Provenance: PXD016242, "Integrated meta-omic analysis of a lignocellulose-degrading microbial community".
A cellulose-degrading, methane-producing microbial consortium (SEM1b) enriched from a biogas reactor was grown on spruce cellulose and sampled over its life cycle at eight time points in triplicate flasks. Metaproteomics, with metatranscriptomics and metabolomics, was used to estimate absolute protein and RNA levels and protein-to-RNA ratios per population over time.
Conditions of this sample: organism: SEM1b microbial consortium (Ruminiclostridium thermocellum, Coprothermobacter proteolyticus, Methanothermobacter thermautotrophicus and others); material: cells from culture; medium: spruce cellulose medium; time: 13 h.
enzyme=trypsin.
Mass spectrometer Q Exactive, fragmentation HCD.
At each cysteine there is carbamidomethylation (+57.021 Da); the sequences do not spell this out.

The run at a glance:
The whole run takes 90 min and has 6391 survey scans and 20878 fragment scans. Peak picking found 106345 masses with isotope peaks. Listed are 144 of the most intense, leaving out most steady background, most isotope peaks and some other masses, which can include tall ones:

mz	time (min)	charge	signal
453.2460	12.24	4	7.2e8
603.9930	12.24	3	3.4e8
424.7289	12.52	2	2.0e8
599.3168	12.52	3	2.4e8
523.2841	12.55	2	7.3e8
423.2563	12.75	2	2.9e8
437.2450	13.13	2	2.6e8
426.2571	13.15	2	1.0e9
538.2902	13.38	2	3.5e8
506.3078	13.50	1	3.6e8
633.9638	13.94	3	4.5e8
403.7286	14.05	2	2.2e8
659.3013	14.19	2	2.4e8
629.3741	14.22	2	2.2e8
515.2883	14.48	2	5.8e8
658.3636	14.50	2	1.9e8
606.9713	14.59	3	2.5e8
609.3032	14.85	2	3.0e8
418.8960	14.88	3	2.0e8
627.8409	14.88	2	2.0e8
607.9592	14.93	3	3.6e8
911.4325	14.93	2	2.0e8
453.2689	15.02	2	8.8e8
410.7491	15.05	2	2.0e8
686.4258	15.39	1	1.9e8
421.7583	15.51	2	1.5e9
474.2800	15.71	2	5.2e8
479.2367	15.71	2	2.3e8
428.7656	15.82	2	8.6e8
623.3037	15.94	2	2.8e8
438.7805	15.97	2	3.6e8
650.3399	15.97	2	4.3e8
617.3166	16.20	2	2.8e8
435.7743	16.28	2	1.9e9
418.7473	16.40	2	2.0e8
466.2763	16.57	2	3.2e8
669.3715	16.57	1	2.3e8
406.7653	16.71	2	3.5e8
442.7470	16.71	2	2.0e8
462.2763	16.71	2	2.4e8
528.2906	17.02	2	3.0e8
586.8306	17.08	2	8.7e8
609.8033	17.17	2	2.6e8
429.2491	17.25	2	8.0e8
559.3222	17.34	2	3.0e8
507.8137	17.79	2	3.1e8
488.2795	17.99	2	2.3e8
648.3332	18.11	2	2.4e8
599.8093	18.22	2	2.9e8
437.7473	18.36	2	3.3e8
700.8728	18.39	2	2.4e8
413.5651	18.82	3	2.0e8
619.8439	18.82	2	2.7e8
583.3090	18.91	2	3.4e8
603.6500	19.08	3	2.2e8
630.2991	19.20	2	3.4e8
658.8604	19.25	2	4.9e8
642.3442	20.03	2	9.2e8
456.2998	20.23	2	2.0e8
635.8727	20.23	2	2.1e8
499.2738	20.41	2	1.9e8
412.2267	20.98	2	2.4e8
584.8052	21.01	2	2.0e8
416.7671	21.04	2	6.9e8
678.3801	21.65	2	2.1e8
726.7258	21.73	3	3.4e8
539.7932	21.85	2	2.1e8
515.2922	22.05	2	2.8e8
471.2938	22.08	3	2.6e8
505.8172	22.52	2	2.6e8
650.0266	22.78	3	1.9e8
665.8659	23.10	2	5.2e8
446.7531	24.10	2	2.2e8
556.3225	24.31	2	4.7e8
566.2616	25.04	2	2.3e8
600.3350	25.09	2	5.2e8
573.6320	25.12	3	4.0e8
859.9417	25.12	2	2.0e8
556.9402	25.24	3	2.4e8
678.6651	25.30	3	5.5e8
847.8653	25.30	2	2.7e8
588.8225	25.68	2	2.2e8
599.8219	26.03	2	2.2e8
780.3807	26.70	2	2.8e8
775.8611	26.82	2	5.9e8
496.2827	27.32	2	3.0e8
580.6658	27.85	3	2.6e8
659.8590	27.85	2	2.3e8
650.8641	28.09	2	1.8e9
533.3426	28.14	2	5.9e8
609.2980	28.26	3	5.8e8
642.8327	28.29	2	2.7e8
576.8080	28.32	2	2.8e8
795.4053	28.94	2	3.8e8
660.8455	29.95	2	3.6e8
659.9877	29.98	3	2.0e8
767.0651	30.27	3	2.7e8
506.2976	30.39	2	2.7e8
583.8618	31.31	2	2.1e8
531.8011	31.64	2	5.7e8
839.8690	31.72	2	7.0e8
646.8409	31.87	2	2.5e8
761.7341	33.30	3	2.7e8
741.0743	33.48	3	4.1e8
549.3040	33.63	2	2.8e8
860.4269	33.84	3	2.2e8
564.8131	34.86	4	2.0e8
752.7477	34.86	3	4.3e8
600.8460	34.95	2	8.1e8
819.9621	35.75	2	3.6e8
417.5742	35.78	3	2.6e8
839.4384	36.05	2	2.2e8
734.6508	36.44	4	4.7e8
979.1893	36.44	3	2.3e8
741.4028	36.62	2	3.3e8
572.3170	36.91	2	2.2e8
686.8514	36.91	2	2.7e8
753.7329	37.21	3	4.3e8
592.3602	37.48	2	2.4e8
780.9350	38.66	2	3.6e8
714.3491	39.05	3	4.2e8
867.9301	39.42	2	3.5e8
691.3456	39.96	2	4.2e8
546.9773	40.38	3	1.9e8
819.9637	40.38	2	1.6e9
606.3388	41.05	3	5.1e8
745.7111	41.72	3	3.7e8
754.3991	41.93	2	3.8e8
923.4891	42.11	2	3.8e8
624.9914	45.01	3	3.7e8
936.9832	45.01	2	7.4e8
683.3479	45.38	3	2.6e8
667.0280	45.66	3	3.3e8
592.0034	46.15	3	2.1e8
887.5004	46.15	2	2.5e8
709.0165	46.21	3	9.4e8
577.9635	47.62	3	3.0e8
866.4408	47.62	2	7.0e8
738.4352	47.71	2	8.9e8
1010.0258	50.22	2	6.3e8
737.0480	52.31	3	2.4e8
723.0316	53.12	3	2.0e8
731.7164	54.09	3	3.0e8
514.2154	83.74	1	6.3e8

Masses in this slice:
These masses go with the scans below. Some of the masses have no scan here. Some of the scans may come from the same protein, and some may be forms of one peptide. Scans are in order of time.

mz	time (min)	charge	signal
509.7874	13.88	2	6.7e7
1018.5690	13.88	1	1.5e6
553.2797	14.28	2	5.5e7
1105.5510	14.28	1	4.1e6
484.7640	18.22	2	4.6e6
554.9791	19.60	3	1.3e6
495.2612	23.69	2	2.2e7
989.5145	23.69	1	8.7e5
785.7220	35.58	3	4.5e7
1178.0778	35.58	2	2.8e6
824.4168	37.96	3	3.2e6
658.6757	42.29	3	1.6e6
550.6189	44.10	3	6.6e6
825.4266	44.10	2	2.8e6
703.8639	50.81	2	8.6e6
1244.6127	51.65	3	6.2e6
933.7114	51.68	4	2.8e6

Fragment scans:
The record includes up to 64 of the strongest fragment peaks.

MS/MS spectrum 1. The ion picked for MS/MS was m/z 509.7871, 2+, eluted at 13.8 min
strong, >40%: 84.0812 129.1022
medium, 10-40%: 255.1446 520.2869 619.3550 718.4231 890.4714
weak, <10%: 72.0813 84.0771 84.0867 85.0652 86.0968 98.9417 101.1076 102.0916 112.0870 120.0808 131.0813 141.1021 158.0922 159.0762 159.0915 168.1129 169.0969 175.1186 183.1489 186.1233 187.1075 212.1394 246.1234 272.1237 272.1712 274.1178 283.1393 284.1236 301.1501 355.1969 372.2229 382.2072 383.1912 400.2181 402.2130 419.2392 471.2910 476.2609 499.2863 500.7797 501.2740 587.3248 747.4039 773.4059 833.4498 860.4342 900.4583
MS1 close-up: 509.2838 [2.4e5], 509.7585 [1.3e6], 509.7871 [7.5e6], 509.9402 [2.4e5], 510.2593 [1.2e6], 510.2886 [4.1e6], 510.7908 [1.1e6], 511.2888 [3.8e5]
Top candidate: KGDVVTFPR
Conf.: 99%
Other contenders: none found
Fragment annotation: 175.1186 y1 | 272.1712 y2 | 419.2392 y3 | 520.2869 y4 | 619.3550 y5 | 718.4231 y6 | 833.4498 y7 | 890.4714 y8 | 186.1233 b2 | 301.1501 b3 | 400.2181 b4 | 499.2863 b5 | 747.4039 b7 | 158.0922 y1-NH3 | 255.1446 y2-NH3 | 402.2130 y3-NH3 | 168.1129 b2-H2O | 169.0969 b2-NH3 | 283.1393 b3-H2O | 284.1236 b3-NH3 | 382.2072 b4-H2O | 383.1912 b4-NH3 | 101.1076 a1 | 372.2229 a4 | 471.2910 a5 | 500.7797 parent-H2O²⁺ | 501.2740 parent-NH3²⁺ | 272.1237 internal-GDV | 72.0813 immonium V | 84.0812 immonium K-NH3 | 112.0870 immonium R-NH3 | 120.0808 immonium F

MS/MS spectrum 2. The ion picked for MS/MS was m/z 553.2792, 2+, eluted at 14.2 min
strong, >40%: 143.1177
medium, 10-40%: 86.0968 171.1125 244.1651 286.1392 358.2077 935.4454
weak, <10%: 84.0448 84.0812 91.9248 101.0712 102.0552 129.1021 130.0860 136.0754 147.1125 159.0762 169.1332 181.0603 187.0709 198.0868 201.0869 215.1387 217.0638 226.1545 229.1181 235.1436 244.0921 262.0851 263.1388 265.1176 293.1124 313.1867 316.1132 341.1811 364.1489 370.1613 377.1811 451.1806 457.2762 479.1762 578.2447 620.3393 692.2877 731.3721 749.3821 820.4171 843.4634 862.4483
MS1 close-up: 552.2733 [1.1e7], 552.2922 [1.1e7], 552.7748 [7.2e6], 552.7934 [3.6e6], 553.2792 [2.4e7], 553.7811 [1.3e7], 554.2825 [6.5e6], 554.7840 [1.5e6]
Top candidate: GIDAEYVNPK
Conf.: 99%
Other contenders: none found
Fragment annotation: 147.1125 y1 | 244.1651 y2 | 358.2077 y3 | 457.2762 y4 | 620.3393 y5 | 749.3821 y6 | 820.4171 y7 | 935.4454 y8 | 171.1125 b2 | 286.1392 b3 | 129.1021 y1-H2O | 130.0860 y1-NH3 | 226.1545 y2-H2O | 341.1811 y3-NH3 | 731.3721 y6-H2O | 143.1177 a2 | 159.0762 internal-DA-CO | 187.0709 internal-DA | 201.0869 internal-AE | 229.1181 internal-ID | 235.1436 internal-YV-CO | 263.1388 internal-YV | 265.1176 internal-EY-CO | 293.1124 internal-EY | 316.1132 internal-DAE | 364.1489 internal-AEY | 377.1811 internal-YVN | 479.1762 internal-DAEY | 84.0448 immonium E-H2O | 84.0812 immonium K-NH3 | 86.0968 immonium L/I | 102.0552 immonium E | 136.0754 immonium Y

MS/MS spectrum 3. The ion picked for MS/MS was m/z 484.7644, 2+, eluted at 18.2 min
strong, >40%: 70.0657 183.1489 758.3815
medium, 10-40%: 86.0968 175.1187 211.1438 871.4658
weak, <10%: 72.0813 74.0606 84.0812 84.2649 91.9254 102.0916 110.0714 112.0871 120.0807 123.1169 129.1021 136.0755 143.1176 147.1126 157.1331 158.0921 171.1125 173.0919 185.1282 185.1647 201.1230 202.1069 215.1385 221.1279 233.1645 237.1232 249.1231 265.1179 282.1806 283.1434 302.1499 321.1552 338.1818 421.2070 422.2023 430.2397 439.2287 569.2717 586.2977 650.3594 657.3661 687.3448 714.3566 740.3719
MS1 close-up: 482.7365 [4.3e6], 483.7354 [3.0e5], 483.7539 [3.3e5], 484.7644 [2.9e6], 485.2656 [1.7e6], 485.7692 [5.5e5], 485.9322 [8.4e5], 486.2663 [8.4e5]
Top candidate: PIATFTYR
Conf.: 99%
Other contenders: none found
Fragment annotation: 175.1187 y1 | 338.1818 y2 | 439.2287 y3 | 586.2977 y4 | 687.3448 y5 | 758.3815 y6 | 871.4658 y7 | 211.1438 b2 | 282.1806 b3 | 158.0921 y1-NH3 | 321.1552 y2-NH3 | 422.2023 y3-NH3 | 569.2717 y4-NH3 | 740.3719 y6-H2O | 183.1489 a2 | 157.1331 internal-IA-CO | 173.0919 internal-AT | 185.1282 internal-IA | 221.1279 internal-TF-CO | 237.1232 internal-TY-CO | 249.1231 internal-TF | 265.1179 internal-TY | 421.2070 internal-ATFT | 70.0657 immonium P | 74.0606 immonium T | 86.0968 immonium L/I | 112.0871 immonium R-NH3 | 120.0807 immonium F | 136.0755 immonium Y

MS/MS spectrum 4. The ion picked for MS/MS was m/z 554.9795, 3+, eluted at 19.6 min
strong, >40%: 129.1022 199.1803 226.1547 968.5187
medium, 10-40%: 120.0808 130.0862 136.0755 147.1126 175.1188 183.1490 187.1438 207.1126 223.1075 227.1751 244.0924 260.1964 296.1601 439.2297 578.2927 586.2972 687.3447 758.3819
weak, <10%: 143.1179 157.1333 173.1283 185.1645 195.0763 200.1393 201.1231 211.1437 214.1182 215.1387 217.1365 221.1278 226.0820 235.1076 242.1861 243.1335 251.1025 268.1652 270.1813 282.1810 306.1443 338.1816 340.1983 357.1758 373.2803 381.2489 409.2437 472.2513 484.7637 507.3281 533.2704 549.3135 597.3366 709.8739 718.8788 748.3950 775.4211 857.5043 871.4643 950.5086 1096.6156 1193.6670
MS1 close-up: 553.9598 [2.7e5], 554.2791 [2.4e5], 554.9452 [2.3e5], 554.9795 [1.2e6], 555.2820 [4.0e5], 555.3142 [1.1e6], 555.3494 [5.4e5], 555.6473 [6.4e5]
Against scan 3, the neutral mass is about 694.40 Da heavier. Shared peaks include that scan's y1, y2, y3, y4, y5, y6 and y7.
Top candidate: IIENPKPIATFTYR
Conf.: 99%
Other contenders: none found
Fragment annotation: 175.1188 y1 | 338.1816 y2 | 439.2297 y3 | 586.2972 y4 | 687.3447 y5 | 758.3819 y6 | 871.4643 y7 | 968.5187 y8 | 484.7637 y8²⁺ | 1096.6156 y9 | 1193.6670 y10 | 597.3366 y10²⁺ | 718.8788 y12²⁺ | 775.4211 y13²⁺ | 227.1751 b2 | 950.5086 y8-H2O | 709.8739 y12-H2O²⁺ | 199.1803 a2 | 183.1490 internal-PI-CO | 211.1437 internal-PI | 215.1387 internal-IE-CO | 226.0820 internal-EN-H2O | 226.1547 internal-PK | 243.1335 internal-IE | 244.0924 internal-EN | 282.1810 internal-PIA | 340.1983 internal-NPK | 357.1758 internal-IEN | 507.3281 internal-PKPIA | 120.0808 immonium F | 136.0755 immonium Y

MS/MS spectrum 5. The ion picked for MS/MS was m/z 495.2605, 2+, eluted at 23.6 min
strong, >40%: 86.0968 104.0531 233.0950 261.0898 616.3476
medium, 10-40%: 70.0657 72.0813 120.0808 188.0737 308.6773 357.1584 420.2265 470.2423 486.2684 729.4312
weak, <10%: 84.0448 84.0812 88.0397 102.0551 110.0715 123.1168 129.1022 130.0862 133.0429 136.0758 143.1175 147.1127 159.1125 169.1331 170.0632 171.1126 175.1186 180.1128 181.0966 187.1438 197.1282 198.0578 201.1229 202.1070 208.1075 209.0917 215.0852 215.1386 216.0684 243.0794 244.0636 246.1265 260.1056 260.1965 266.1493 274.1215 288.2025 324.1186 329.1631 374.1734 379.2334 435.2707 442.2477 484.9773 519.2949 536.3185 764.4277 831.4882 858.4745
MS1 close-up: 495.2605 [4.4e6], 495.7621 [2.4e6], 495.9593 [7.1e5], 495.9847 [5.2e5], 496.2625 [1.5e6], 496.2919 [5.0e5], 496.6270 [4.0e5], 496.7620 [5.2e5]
Top candidate: MEIPVCIK
Conf.: 99%
Other contenders: none found
Fragment annotation: 147.1127 y1 | 260.1965 y2 | 420.2265 y3 | 519.2949 y4 | 616.3476 y5 | 308.6773 y5²⁺ | 729.4312 y6 | 858.4745 y7 | 261.0898 b2 | 374.1734 b3 | 129.1022 y1-H2O | 130.0862 y1-NH3 | 243.0794 b2-H2O | 233.0950 a2 | 169.1331 internal-PV-CO | 197.1282 internal-PV | 246.1265 internal-CI-CO | 260.1056 internal-VC | 274.1215 internal-CI | 357.1584 internal-PVC | 470.2423 internal-IPVC | 70.0657 immonium P | 72.0813 immonium V | 84.0448 immonium E-H2O | 84.0812 immonium K-NH3 | 86.0968 immonium L/I | 102.0551 immonium E | 104.0531 immonium M | 133.0429 immonium C(cam)

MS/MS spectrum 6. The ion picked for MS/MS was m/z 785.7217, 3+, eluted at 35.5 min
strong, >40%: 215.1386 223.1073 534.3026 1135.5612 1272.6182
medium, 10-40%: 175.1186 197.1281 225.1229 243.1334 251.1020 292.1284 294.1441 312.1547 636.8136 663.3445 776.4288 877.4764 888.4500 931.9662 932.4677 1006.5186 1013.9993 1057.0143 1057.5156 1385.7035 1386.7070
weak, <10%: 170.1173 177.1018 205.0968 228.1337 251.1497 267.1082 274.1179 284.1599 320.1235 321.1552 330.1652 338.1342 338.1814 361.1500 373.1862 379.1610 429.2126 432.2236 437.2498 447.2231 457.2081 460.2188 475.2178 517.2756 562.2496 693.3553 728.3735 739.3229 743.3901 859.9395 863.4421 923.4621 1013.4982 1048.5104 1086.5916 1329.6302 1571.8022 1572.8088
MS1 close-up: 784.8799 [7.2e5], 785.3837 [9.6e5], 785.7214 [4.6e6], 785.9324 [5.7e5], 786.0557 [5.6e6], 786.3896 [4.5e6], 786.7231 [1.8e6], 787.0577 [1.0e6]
Top candidate: ELSYSGFSVLHEETLEPVYR
Conf.: 99%
Other contenders: none found
Fragment annotation: 175.1186 y1 | 338.1814 y2 | 437.2498 y3 | 534.3026 y4 | 663.3445 y5 | 776.4288 y6 | 877.4764 y7 | 1006.5186 y8 | 1135.5612 y9 | 1272.6182 y10 | 636.8136 y10²⁺ | 1385.7035 y11 | 693.3553 y11²⁺ | 1571.8022 y13 | 859.9395 y14²⁺ | 888.4500 y15²⁺ | 931.9662 y16²⁺ | 1013.4982 y17²⁺ | 1057.0143 y18²⁺ | 243.1334 b2 | 330.1652 b3 | 321.1552 y2-NH3 | 517.2756 y4-NH3 | 225.1229 b2-H2O | 312.1547 b3-H2O | 475.2178 b4-H2O | 562.2496 b5-H2O | 215.1386 a2 | 177.1018 internal-GF-CO | 197.1281 internal-PV | 205.0968 internal-GF | 223.1073 internal-SY-CO | 251.1020 internal-SY | 251.1497 internal-LH | 267.1082 internal-HE | 274.1179 internal-SGF-H2O | 292.1284 internal-SGF | 320.1235 internal-SYS-H2O | 338.1342 internal-SYS | 379.1610 internal-SGFS | 932.4677 y16²⁺ iso1 | 1013.9993 y17²⁺ iso1 | 1057.5156 y18²⁺ iso1 | 1386.7070 y11 iso1 | 1572.8088 y13 iso1

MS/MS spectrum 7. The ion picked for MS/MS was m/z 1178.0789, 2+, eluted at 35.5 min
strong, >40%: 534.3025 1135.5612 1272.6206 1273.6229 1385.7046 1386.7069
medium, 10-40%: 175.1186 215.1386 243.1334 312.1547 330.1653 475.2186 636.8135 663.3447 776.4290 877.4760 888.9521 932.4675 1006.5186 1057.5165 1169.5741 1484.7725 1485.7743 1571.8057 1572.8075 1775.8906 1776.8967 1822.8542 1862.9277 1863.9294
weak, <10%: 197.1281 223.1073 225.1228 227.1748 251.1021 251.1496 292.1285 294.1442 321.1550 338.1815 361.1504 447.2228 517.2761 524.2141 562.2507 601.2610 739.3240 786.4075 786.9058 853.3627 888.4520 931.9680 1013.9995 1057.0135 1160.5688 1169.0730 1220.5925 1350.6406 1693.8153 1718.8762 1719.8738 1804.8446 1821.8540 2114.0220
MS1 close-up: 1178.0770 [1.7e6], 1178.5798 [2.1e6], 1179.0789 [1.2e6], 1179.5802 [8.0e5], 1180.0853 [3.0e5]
Same neutral mass as scan 6, at another charge and at about the same time. Recurring here: that scan's y9, y10, y10²⁺, y11, y13, y15²⁺, y16²⁺ and y18²⁺.
Top candidate: ELSYSGFSVLHEETLEPVYR
Conf.: 99%
Other contenders: none found
Fragment annotation: 175.1186 y1 | 338.1815 y2 | 534.3025 y4 | 663.3447 y5 | 776.4290 y6 | 877.4760 y7 | 1006.5186 y8 | 1135.5612 y9 | 1272.6206 y10 | 636.8135 y10²⁺ | 1385.7046 y11 | 1484.7725 y12 | 1571.8057 y13 | 786.4075 y13²⁺ | 1718.8762 y14 | 1775.8906 y15 | 888.4520 y15²⁺ | 1862.9277 y16 | 931.9680 y16²⁺ | 1057.0135 y18²⁺ | 243.1334 b2 | 330.1653 b3 | 1220.5925 b11 | 1821.8540 b16 | 321.1550 y2-NH3 | 517.2761 y4-NH3 | 225.1228 b2-H2O | 312.1547 b3-H2O | 475.2186 b4-H2O | 562.2507 b5-H2O | 215.1386 a2 | 1169.0730 parent-H2O²⁺ | 1169.5741 parent-NH3²⁺ | 197.1281 internal-PV | 223.1073 internal-SY-CO | 251.1021 internal-SY | 251.1496 internal-LH | 292.1285 internal-SGF | 786.9058 y13²⁺ iso1 | 888.9521 y15²⁺ iso1 | 932.4675 y16²⁺ iso1 | 1273.6229 y10 iso1 | 1386.7069 y11 iso1 | 1485.7743 y12 iso1 | 1572.8075 y13 iso1 | 1719.8738 y14 iso1 | 1776.8967 y15 iso1 | 1822.8542 b16 iso1 | 1863.9294 y16 iso1

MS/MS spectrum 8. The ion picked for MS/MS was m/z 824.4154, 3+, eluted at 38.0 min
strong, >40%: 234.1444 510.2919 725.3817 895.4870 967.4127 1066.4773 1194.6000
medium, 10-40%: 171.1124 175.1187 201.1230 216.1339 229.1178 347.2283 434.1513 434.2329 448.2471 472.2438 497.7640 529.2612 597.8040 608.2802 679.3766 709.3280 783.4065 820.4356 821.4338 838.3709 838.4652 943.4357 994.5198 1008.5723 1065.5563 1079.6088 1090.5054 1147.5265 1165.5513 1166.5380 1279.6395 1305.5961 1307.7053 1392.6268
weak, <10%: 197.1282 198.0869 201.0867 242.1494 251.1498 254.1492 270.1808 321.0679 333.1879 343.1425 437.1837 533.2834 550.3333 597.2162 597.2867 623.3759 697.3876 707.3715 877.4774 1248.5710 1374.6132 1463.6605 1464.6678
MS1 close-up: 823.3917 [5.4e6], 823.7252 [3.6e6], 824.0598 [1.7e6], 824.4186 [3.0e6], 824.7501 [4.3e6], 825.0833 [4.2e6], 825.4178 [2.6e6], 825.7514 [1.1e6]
Top candidate: KLDN(deam)GPVIGIASGTGFCCIYISK
Conf.: 95%
Other contenders: none found
Fragment annotation: 234.1444 y2 | 347.2283 y3 | 510.2919 y4 | 623.3759 y5 | 783.4065 y6 | 943.4357 y7 | 1090.5054 y8 | 1147.5265 y9 | 1248.5710 y10 | 1305.5961 y11 | 1392.6268 y12 | 1463.6605 y13 | 472.2438 b4 | 529.2612 b5 | 725.3817 b7 | 838.4652 b8 | 895.4870 b9 | 448.2471 b9²⁺ | 1008.5723 b10 | 1079.6088 b11 | 216.1339 y2-H2O | 1374.6132 y12-H2O | 707.3715 b7-H2O | 821.4338 b8-NH3 | 877.4774 b9-H2O | 697.3876 a7 | 171.1124 internal-IG | 197.1282 internal-PV | 201.1230 internal-IS | 229.1178 internal-LD | 242.1494 internal-GIA | 254.1492 internal-GPV | 270.1808 internal-VIG | 321.0679 internal-CC | 434.1513 internal-CCI | 437.1837 internal-CIY | 597.2162 internal-CCIY | 1464.6678 y13 iso1

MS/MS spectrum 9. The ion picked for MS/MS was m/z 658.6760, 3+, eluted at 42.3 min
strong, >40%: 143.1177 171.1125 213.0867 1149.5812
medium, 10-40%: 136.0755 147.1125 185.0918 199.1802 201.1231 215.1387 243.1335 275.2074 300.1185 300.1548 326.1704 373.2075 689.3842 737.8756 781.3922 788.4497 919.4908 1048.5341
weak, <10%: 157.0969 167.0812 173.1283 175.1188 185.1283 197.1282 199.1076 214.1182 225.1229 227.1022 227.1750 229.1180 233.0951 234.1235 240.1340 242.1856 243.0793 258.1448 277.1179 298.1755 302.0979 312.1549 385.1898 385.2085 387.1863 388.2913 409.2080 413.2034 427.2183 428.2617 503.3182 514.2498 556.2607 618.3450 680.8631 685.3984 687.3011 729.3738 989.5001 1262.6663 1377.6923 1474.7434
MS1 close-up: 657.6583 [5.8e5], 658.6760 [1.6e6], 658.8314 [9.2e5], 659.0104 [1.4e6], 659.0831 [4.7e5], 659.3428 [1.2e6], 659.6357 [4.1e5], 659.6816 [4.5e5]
Top candidate: GLELSPDITQ(deam)MVADDLKK
Conf.: 99%
Other contenders: none found
Fragment annotation: 147.1125 y1 | 275.2074 y2 | 388.2913 y3 | 503.3182 y4 | 618.3450 y5 | 689.3842 y6 | 788.4497 y7 | 919.4908 y8 | 1048.5341 y9 | 1149.5812 y10 | 1262.6663 y11 | 1377.6923 y12 | 1474.7434 y13 | 737.8756 y13²⁺ | 781.3922 y14²⁺ | 171.1125 b2 | 300.1548 b3 | 143.1177 a2 | 157.0969 internal-SP-CO | 167.0812 internal-SP-H2O | 173.1283 internal-LS-CO | 185.0918 internal-SP | 197.1282 internal-IT-H2O | 201.1231 internal-LS | 213.0867 internal-PD | 215.1387 internal-IT | 225.1229 internal-LE-H2O | 229.1180 internal-DI | 242.1856 internal-LK | 243.1335 internal-LE | 298.1755 internal-LSP | 300.1185 internal-SPD | 302.0979 internal-ADD | 326.1704 internal-PDI | 413.2034 internal-LSPD | 427.2183 internal-ELSP | 556.2607 internal-PDITQ(deam) | 687.3011 internal-PDITQ(deam)M

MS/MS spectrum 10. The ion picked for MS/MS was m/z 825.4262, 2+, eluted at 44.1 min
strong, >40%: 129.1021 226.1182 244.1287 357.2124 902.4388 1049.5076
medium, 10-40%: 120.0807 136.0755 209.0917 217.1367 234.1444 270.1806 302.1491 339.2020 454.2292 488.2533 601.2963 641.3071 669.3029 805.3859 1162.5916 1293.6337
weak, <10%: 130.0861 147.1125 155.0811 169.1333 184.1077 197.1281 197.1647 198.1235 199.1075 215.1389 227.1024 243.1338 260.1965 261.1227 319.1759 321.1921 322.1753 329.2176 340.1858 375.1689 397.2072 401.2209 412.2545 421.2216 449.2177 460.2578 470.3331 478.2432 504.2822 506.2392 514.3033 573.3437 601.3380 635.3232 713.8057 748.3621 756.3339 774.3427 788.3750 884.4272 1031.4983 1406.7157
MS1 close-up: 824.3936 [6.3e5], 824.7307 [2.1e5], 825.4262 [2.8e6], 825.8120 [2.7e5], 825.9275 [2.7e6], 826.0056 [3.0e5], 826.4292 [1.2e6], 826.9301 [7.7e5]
Top candidate: DKIMIFPGFFGYSK
Conf.: 99%
Other contenders: none found
Fragment annotation: 147.1125 y1 | 234.1444 y2 | 397.2072 y3 | 454.2292 y4 | 601.2963 y5 | 748.3621 y6 | 805.3859 y7 | 902.4388 y8 | 1049.5076 y9 | 1162.5916 y10 | 1293.6337 y11 | 1406.7157 y12 | 244.1287 b2 | 357.2124 b3 | 488.2533 b4 | 601.3380 b5 | 129.1021 y1-H2O | 130.0861 y1-NH3 | 884.4272 y8-H2O | 1031.4983 y9-H2O | 226.1182 b2-H2O | 227.1024 b2-NH3 | 339.2020 b3-H2O | 340.1858 b3-NH3 | 329.2176 a3 | 460.2578 a4 | 573.3437 a5 | 155.0811 internal-PG | 302.1491 internal-FPG | 449.2177 internal-FPGF | 506.2392 internal-PGFFG | 669.3029 internal-PGFFGY | 120.0807 immonium F | 136.0755 immonium Y

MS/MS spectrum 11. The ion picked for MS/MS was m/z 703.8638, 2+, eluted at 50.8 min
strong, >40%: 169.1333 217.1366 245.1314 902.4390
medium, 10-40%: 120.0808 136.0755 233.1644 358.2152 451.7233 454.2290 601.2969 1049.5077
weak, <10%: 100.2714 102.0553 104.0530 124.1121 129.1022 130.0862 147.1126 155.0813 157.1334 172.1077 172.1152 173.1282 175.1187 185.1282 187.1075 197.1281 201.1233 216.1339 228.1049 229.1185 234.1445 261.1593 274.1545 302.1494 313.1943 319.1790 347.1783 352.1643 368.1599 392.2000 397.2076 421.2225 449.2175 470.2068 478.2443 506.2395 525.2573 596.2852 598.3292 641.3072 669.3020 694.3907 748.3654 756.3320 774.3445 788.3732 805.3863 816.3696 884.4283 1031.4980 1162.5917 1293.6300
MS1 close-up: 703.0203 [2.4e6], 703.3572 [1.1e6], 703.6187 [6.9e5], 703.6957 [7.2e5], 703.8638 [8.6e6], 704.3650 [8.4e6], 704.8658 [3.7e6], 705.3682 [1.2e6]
Relative to scan 10, the neutral mass is about 243.12 Da lighter. Shared peaks include that scan's y4, y5, y6, y7, y8, y9, y10 and y11. Shifted by that mass: that scan's b4 to 245.1314 (b2 here), b5 to 358.2152 (b3 here).
Top candidate: IMIFPGFFGYSK
Conf.: 99%
Other contenders: none found
Fragment annotation: 147.1126 y1 | 234.1445 y2 | 397.2076 y3 | 454.2290 y4 | 601.2969 y5 | 748.3654 y6 | 805.3863 y7 | 902.4390 y8 | 451.7233 y8²⁺ | 1049.5077 y9 | 525.2573 y9²⁺ | 1162.5917 y10 | 1293.6300 y11 | 245.1314 b2 | 358.2152 b3 | 129.1022 y1-H2O | 130.0862 y1-NH3 | 216.1339 y2-H2O | 884.4283 y8-H2O | 1031.4980 y9-H2O | 217.1366 a2 | 155.0813 internal-PG | 233.1644 internal-IF-CO | 261.1593 internal-IF | 302.1494 internal-FPG | 352.1643 internal-GFF | 368.1599 internal-FGY | 392.2000 internal-MIF | 449.2175 internal-FPGF | 506.2395 internal-PGFFG | 669.3020 internal-PGFFGY | 104.0530 immonium M | 120.0808 immonium F | 136.0755 immonium Y

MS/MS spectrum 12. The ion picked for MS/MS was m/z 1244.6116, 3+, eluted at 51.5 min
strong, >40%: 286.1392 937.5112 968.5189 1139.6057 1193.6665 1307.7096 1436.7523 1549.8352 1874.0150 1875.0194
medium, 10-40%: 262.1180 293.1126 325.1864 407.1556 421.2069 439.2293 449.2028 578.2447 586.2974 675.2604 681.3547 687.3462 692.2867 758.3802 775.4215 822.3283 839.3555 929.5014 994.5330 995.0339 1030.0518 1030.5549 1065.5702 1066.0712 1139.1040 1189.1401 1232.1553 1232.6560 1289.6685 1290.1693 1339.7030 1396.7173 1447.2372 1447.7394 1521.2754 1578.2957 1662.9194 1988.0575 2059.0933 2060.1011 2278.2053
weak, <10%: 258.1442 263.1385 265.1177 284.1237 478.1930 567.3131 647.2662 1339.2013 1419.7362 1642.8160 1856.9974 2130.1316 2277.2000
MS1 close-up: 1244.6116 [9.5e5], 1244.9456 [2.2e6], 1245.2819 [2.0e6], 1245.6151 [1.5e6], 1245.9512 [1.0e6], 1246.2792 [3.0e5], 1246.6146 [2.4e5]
Against scan 4, the neutral mass is about 2068.90 Da heavier. Shared peaks include scan 4's y3, y4, y5, y6, y8, y10 and y13²⁺.
Top candidate: ADVYENFTDVDSVFAANPNIIENPKPIATFTYR
Conf.: 99%
Other contenders: none found
Fragment annotation: 439.2293 y3 | 586.2974 y4 | 687.3462 y5 | 758.3802 y6 | 968.5189 y8 | 1193.6665 y10 | 1307.7096 y11 | 1436.7523 y12 | 1549.8352 y13 | 775.4215 y13²⁺ | 1662.9194 y14 | 1874.0150 y16 | 937.5112 y16²⁺ | 1988.0575 y17 | 994.5330 y17²⁺ | 2059.0933 y18 | 1030.0518 y18²⁺ | 2130.1316 y19 | 1065.5702 y19²⁺ | 2277.2000 y20 | 1139.1040 y20²⁺ | 1232.1553 y22²⁺ | 1289.6685 y23²⁺ | 1339.2013 y24²⁺ | 1396.7173 y25²⁺ | 1447.2372 y26²⁺ | 286.1392 b3 | 449.2028 b4 | 578.2447 b5 | 692.2867 b6 | 839.3555 b7 | 1419.7362 y12-NH3 | 1856.9974 y16-NH3 | 675.2604 b6-NH3 | 822.3283 b7-NH3 | 258.1442 a3 | 421.2069 a4 | 262.1180 internal-NF | 263.1385 internal-VY | 265.1177 internal-TY | 293.1126 internal-YE | 325.1864 internal-PNI | 407.1556 internal-YEN | 478.1930 internal-NFTD | 567.3131 internal-PNIIE | 681.3547 internal-PNIIEN | 995.0339 y17²⁺ iso1 | 1030.5549 y18²⁺ iso1 | 1066.0712 y19²⁺ iso1 | 1139.6057 y20²⁺ iso1 | 1232.6560 y22²⁺ iso1 | 1290.1693 y23²⁺ iso1 | 1339.7030 y24²⁺ iso1 | 1447.7394 y26²⁺ iso1 | 1875.0194 y16 iso1 | 2060.1011 y18 iso1 | 2278.2053 y20 iso1

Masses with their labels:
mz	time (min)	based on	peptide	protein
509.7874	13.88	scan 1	KGDVVTFPR	Aspartokinase (A3DF78)
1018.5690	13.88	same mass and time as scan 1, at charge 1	KGDVVTFPR	Aspartokinase (A3DF78)
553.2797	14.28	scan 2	GIDAEYVNPK	Aspartokinase (A3DF78)
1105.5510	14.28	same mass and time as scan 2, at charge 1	GIDAEYVNPK	Aspartokinase (A3DF78)
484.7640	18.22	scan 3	PIATFTYR	Aspartokinase (A3DF78)
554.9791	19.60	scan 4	IIENPKPIATFTYR	Aspartokinase (A3DF78)
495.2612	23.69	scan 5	MEIPVCIK	Aspartokinase (A3DF78)
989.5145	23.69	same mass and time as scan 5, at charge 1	MEIPVCIK	Aspartokinase (A3DF78)
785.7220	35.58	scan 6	ELSYSGFSVLHEETLEPVYR	Aspartokinase (A3DF78)
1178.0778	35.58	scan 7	ELSYSGFSVLHEETLEPVYR	Aspartokinase (A3DF78)
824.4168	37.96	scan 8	KLDN(deam)GPVIGIASGTGFCCIYISK	Aspartokinase (A3DF78)
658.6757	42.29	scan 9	GLELSPDITQ(deam)MVADDLKK	Aspartokinase (A3DF78)
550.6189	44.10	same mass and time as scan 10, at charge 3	DKIMIFPGFFGYSK	Aspartokinase (A3DF78)
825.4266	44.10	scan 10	DKIMIFPGFFGYSK	Aspartokinase (A3DF78)
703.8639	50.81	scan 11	IMIFPGFFGYSK	Aspartokinase (A3DF78)
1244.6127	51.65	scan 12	ADVYENFTDVDSVFAANPNIIENPKPIATFTYR	Aspartokinase (A3DF78)
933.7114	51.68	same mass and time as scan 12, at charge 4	ADVYENFTDVDSVFAANPNIIENPKPIATFTYR	Aspartokinase (A3DF78)

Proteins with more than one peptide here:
- Scans 1, 2, 3, 4, 5, 6, 7, 8, 9, 10, 11 and 12: 11 peptides of Aspartokinase (Cthe_1375, A3DF78, Acetivibrio thermocellus). These scans cover residues 82-99, 135-144, 174-196, 212-244, 248-275 and 292-314 of its 449 residues.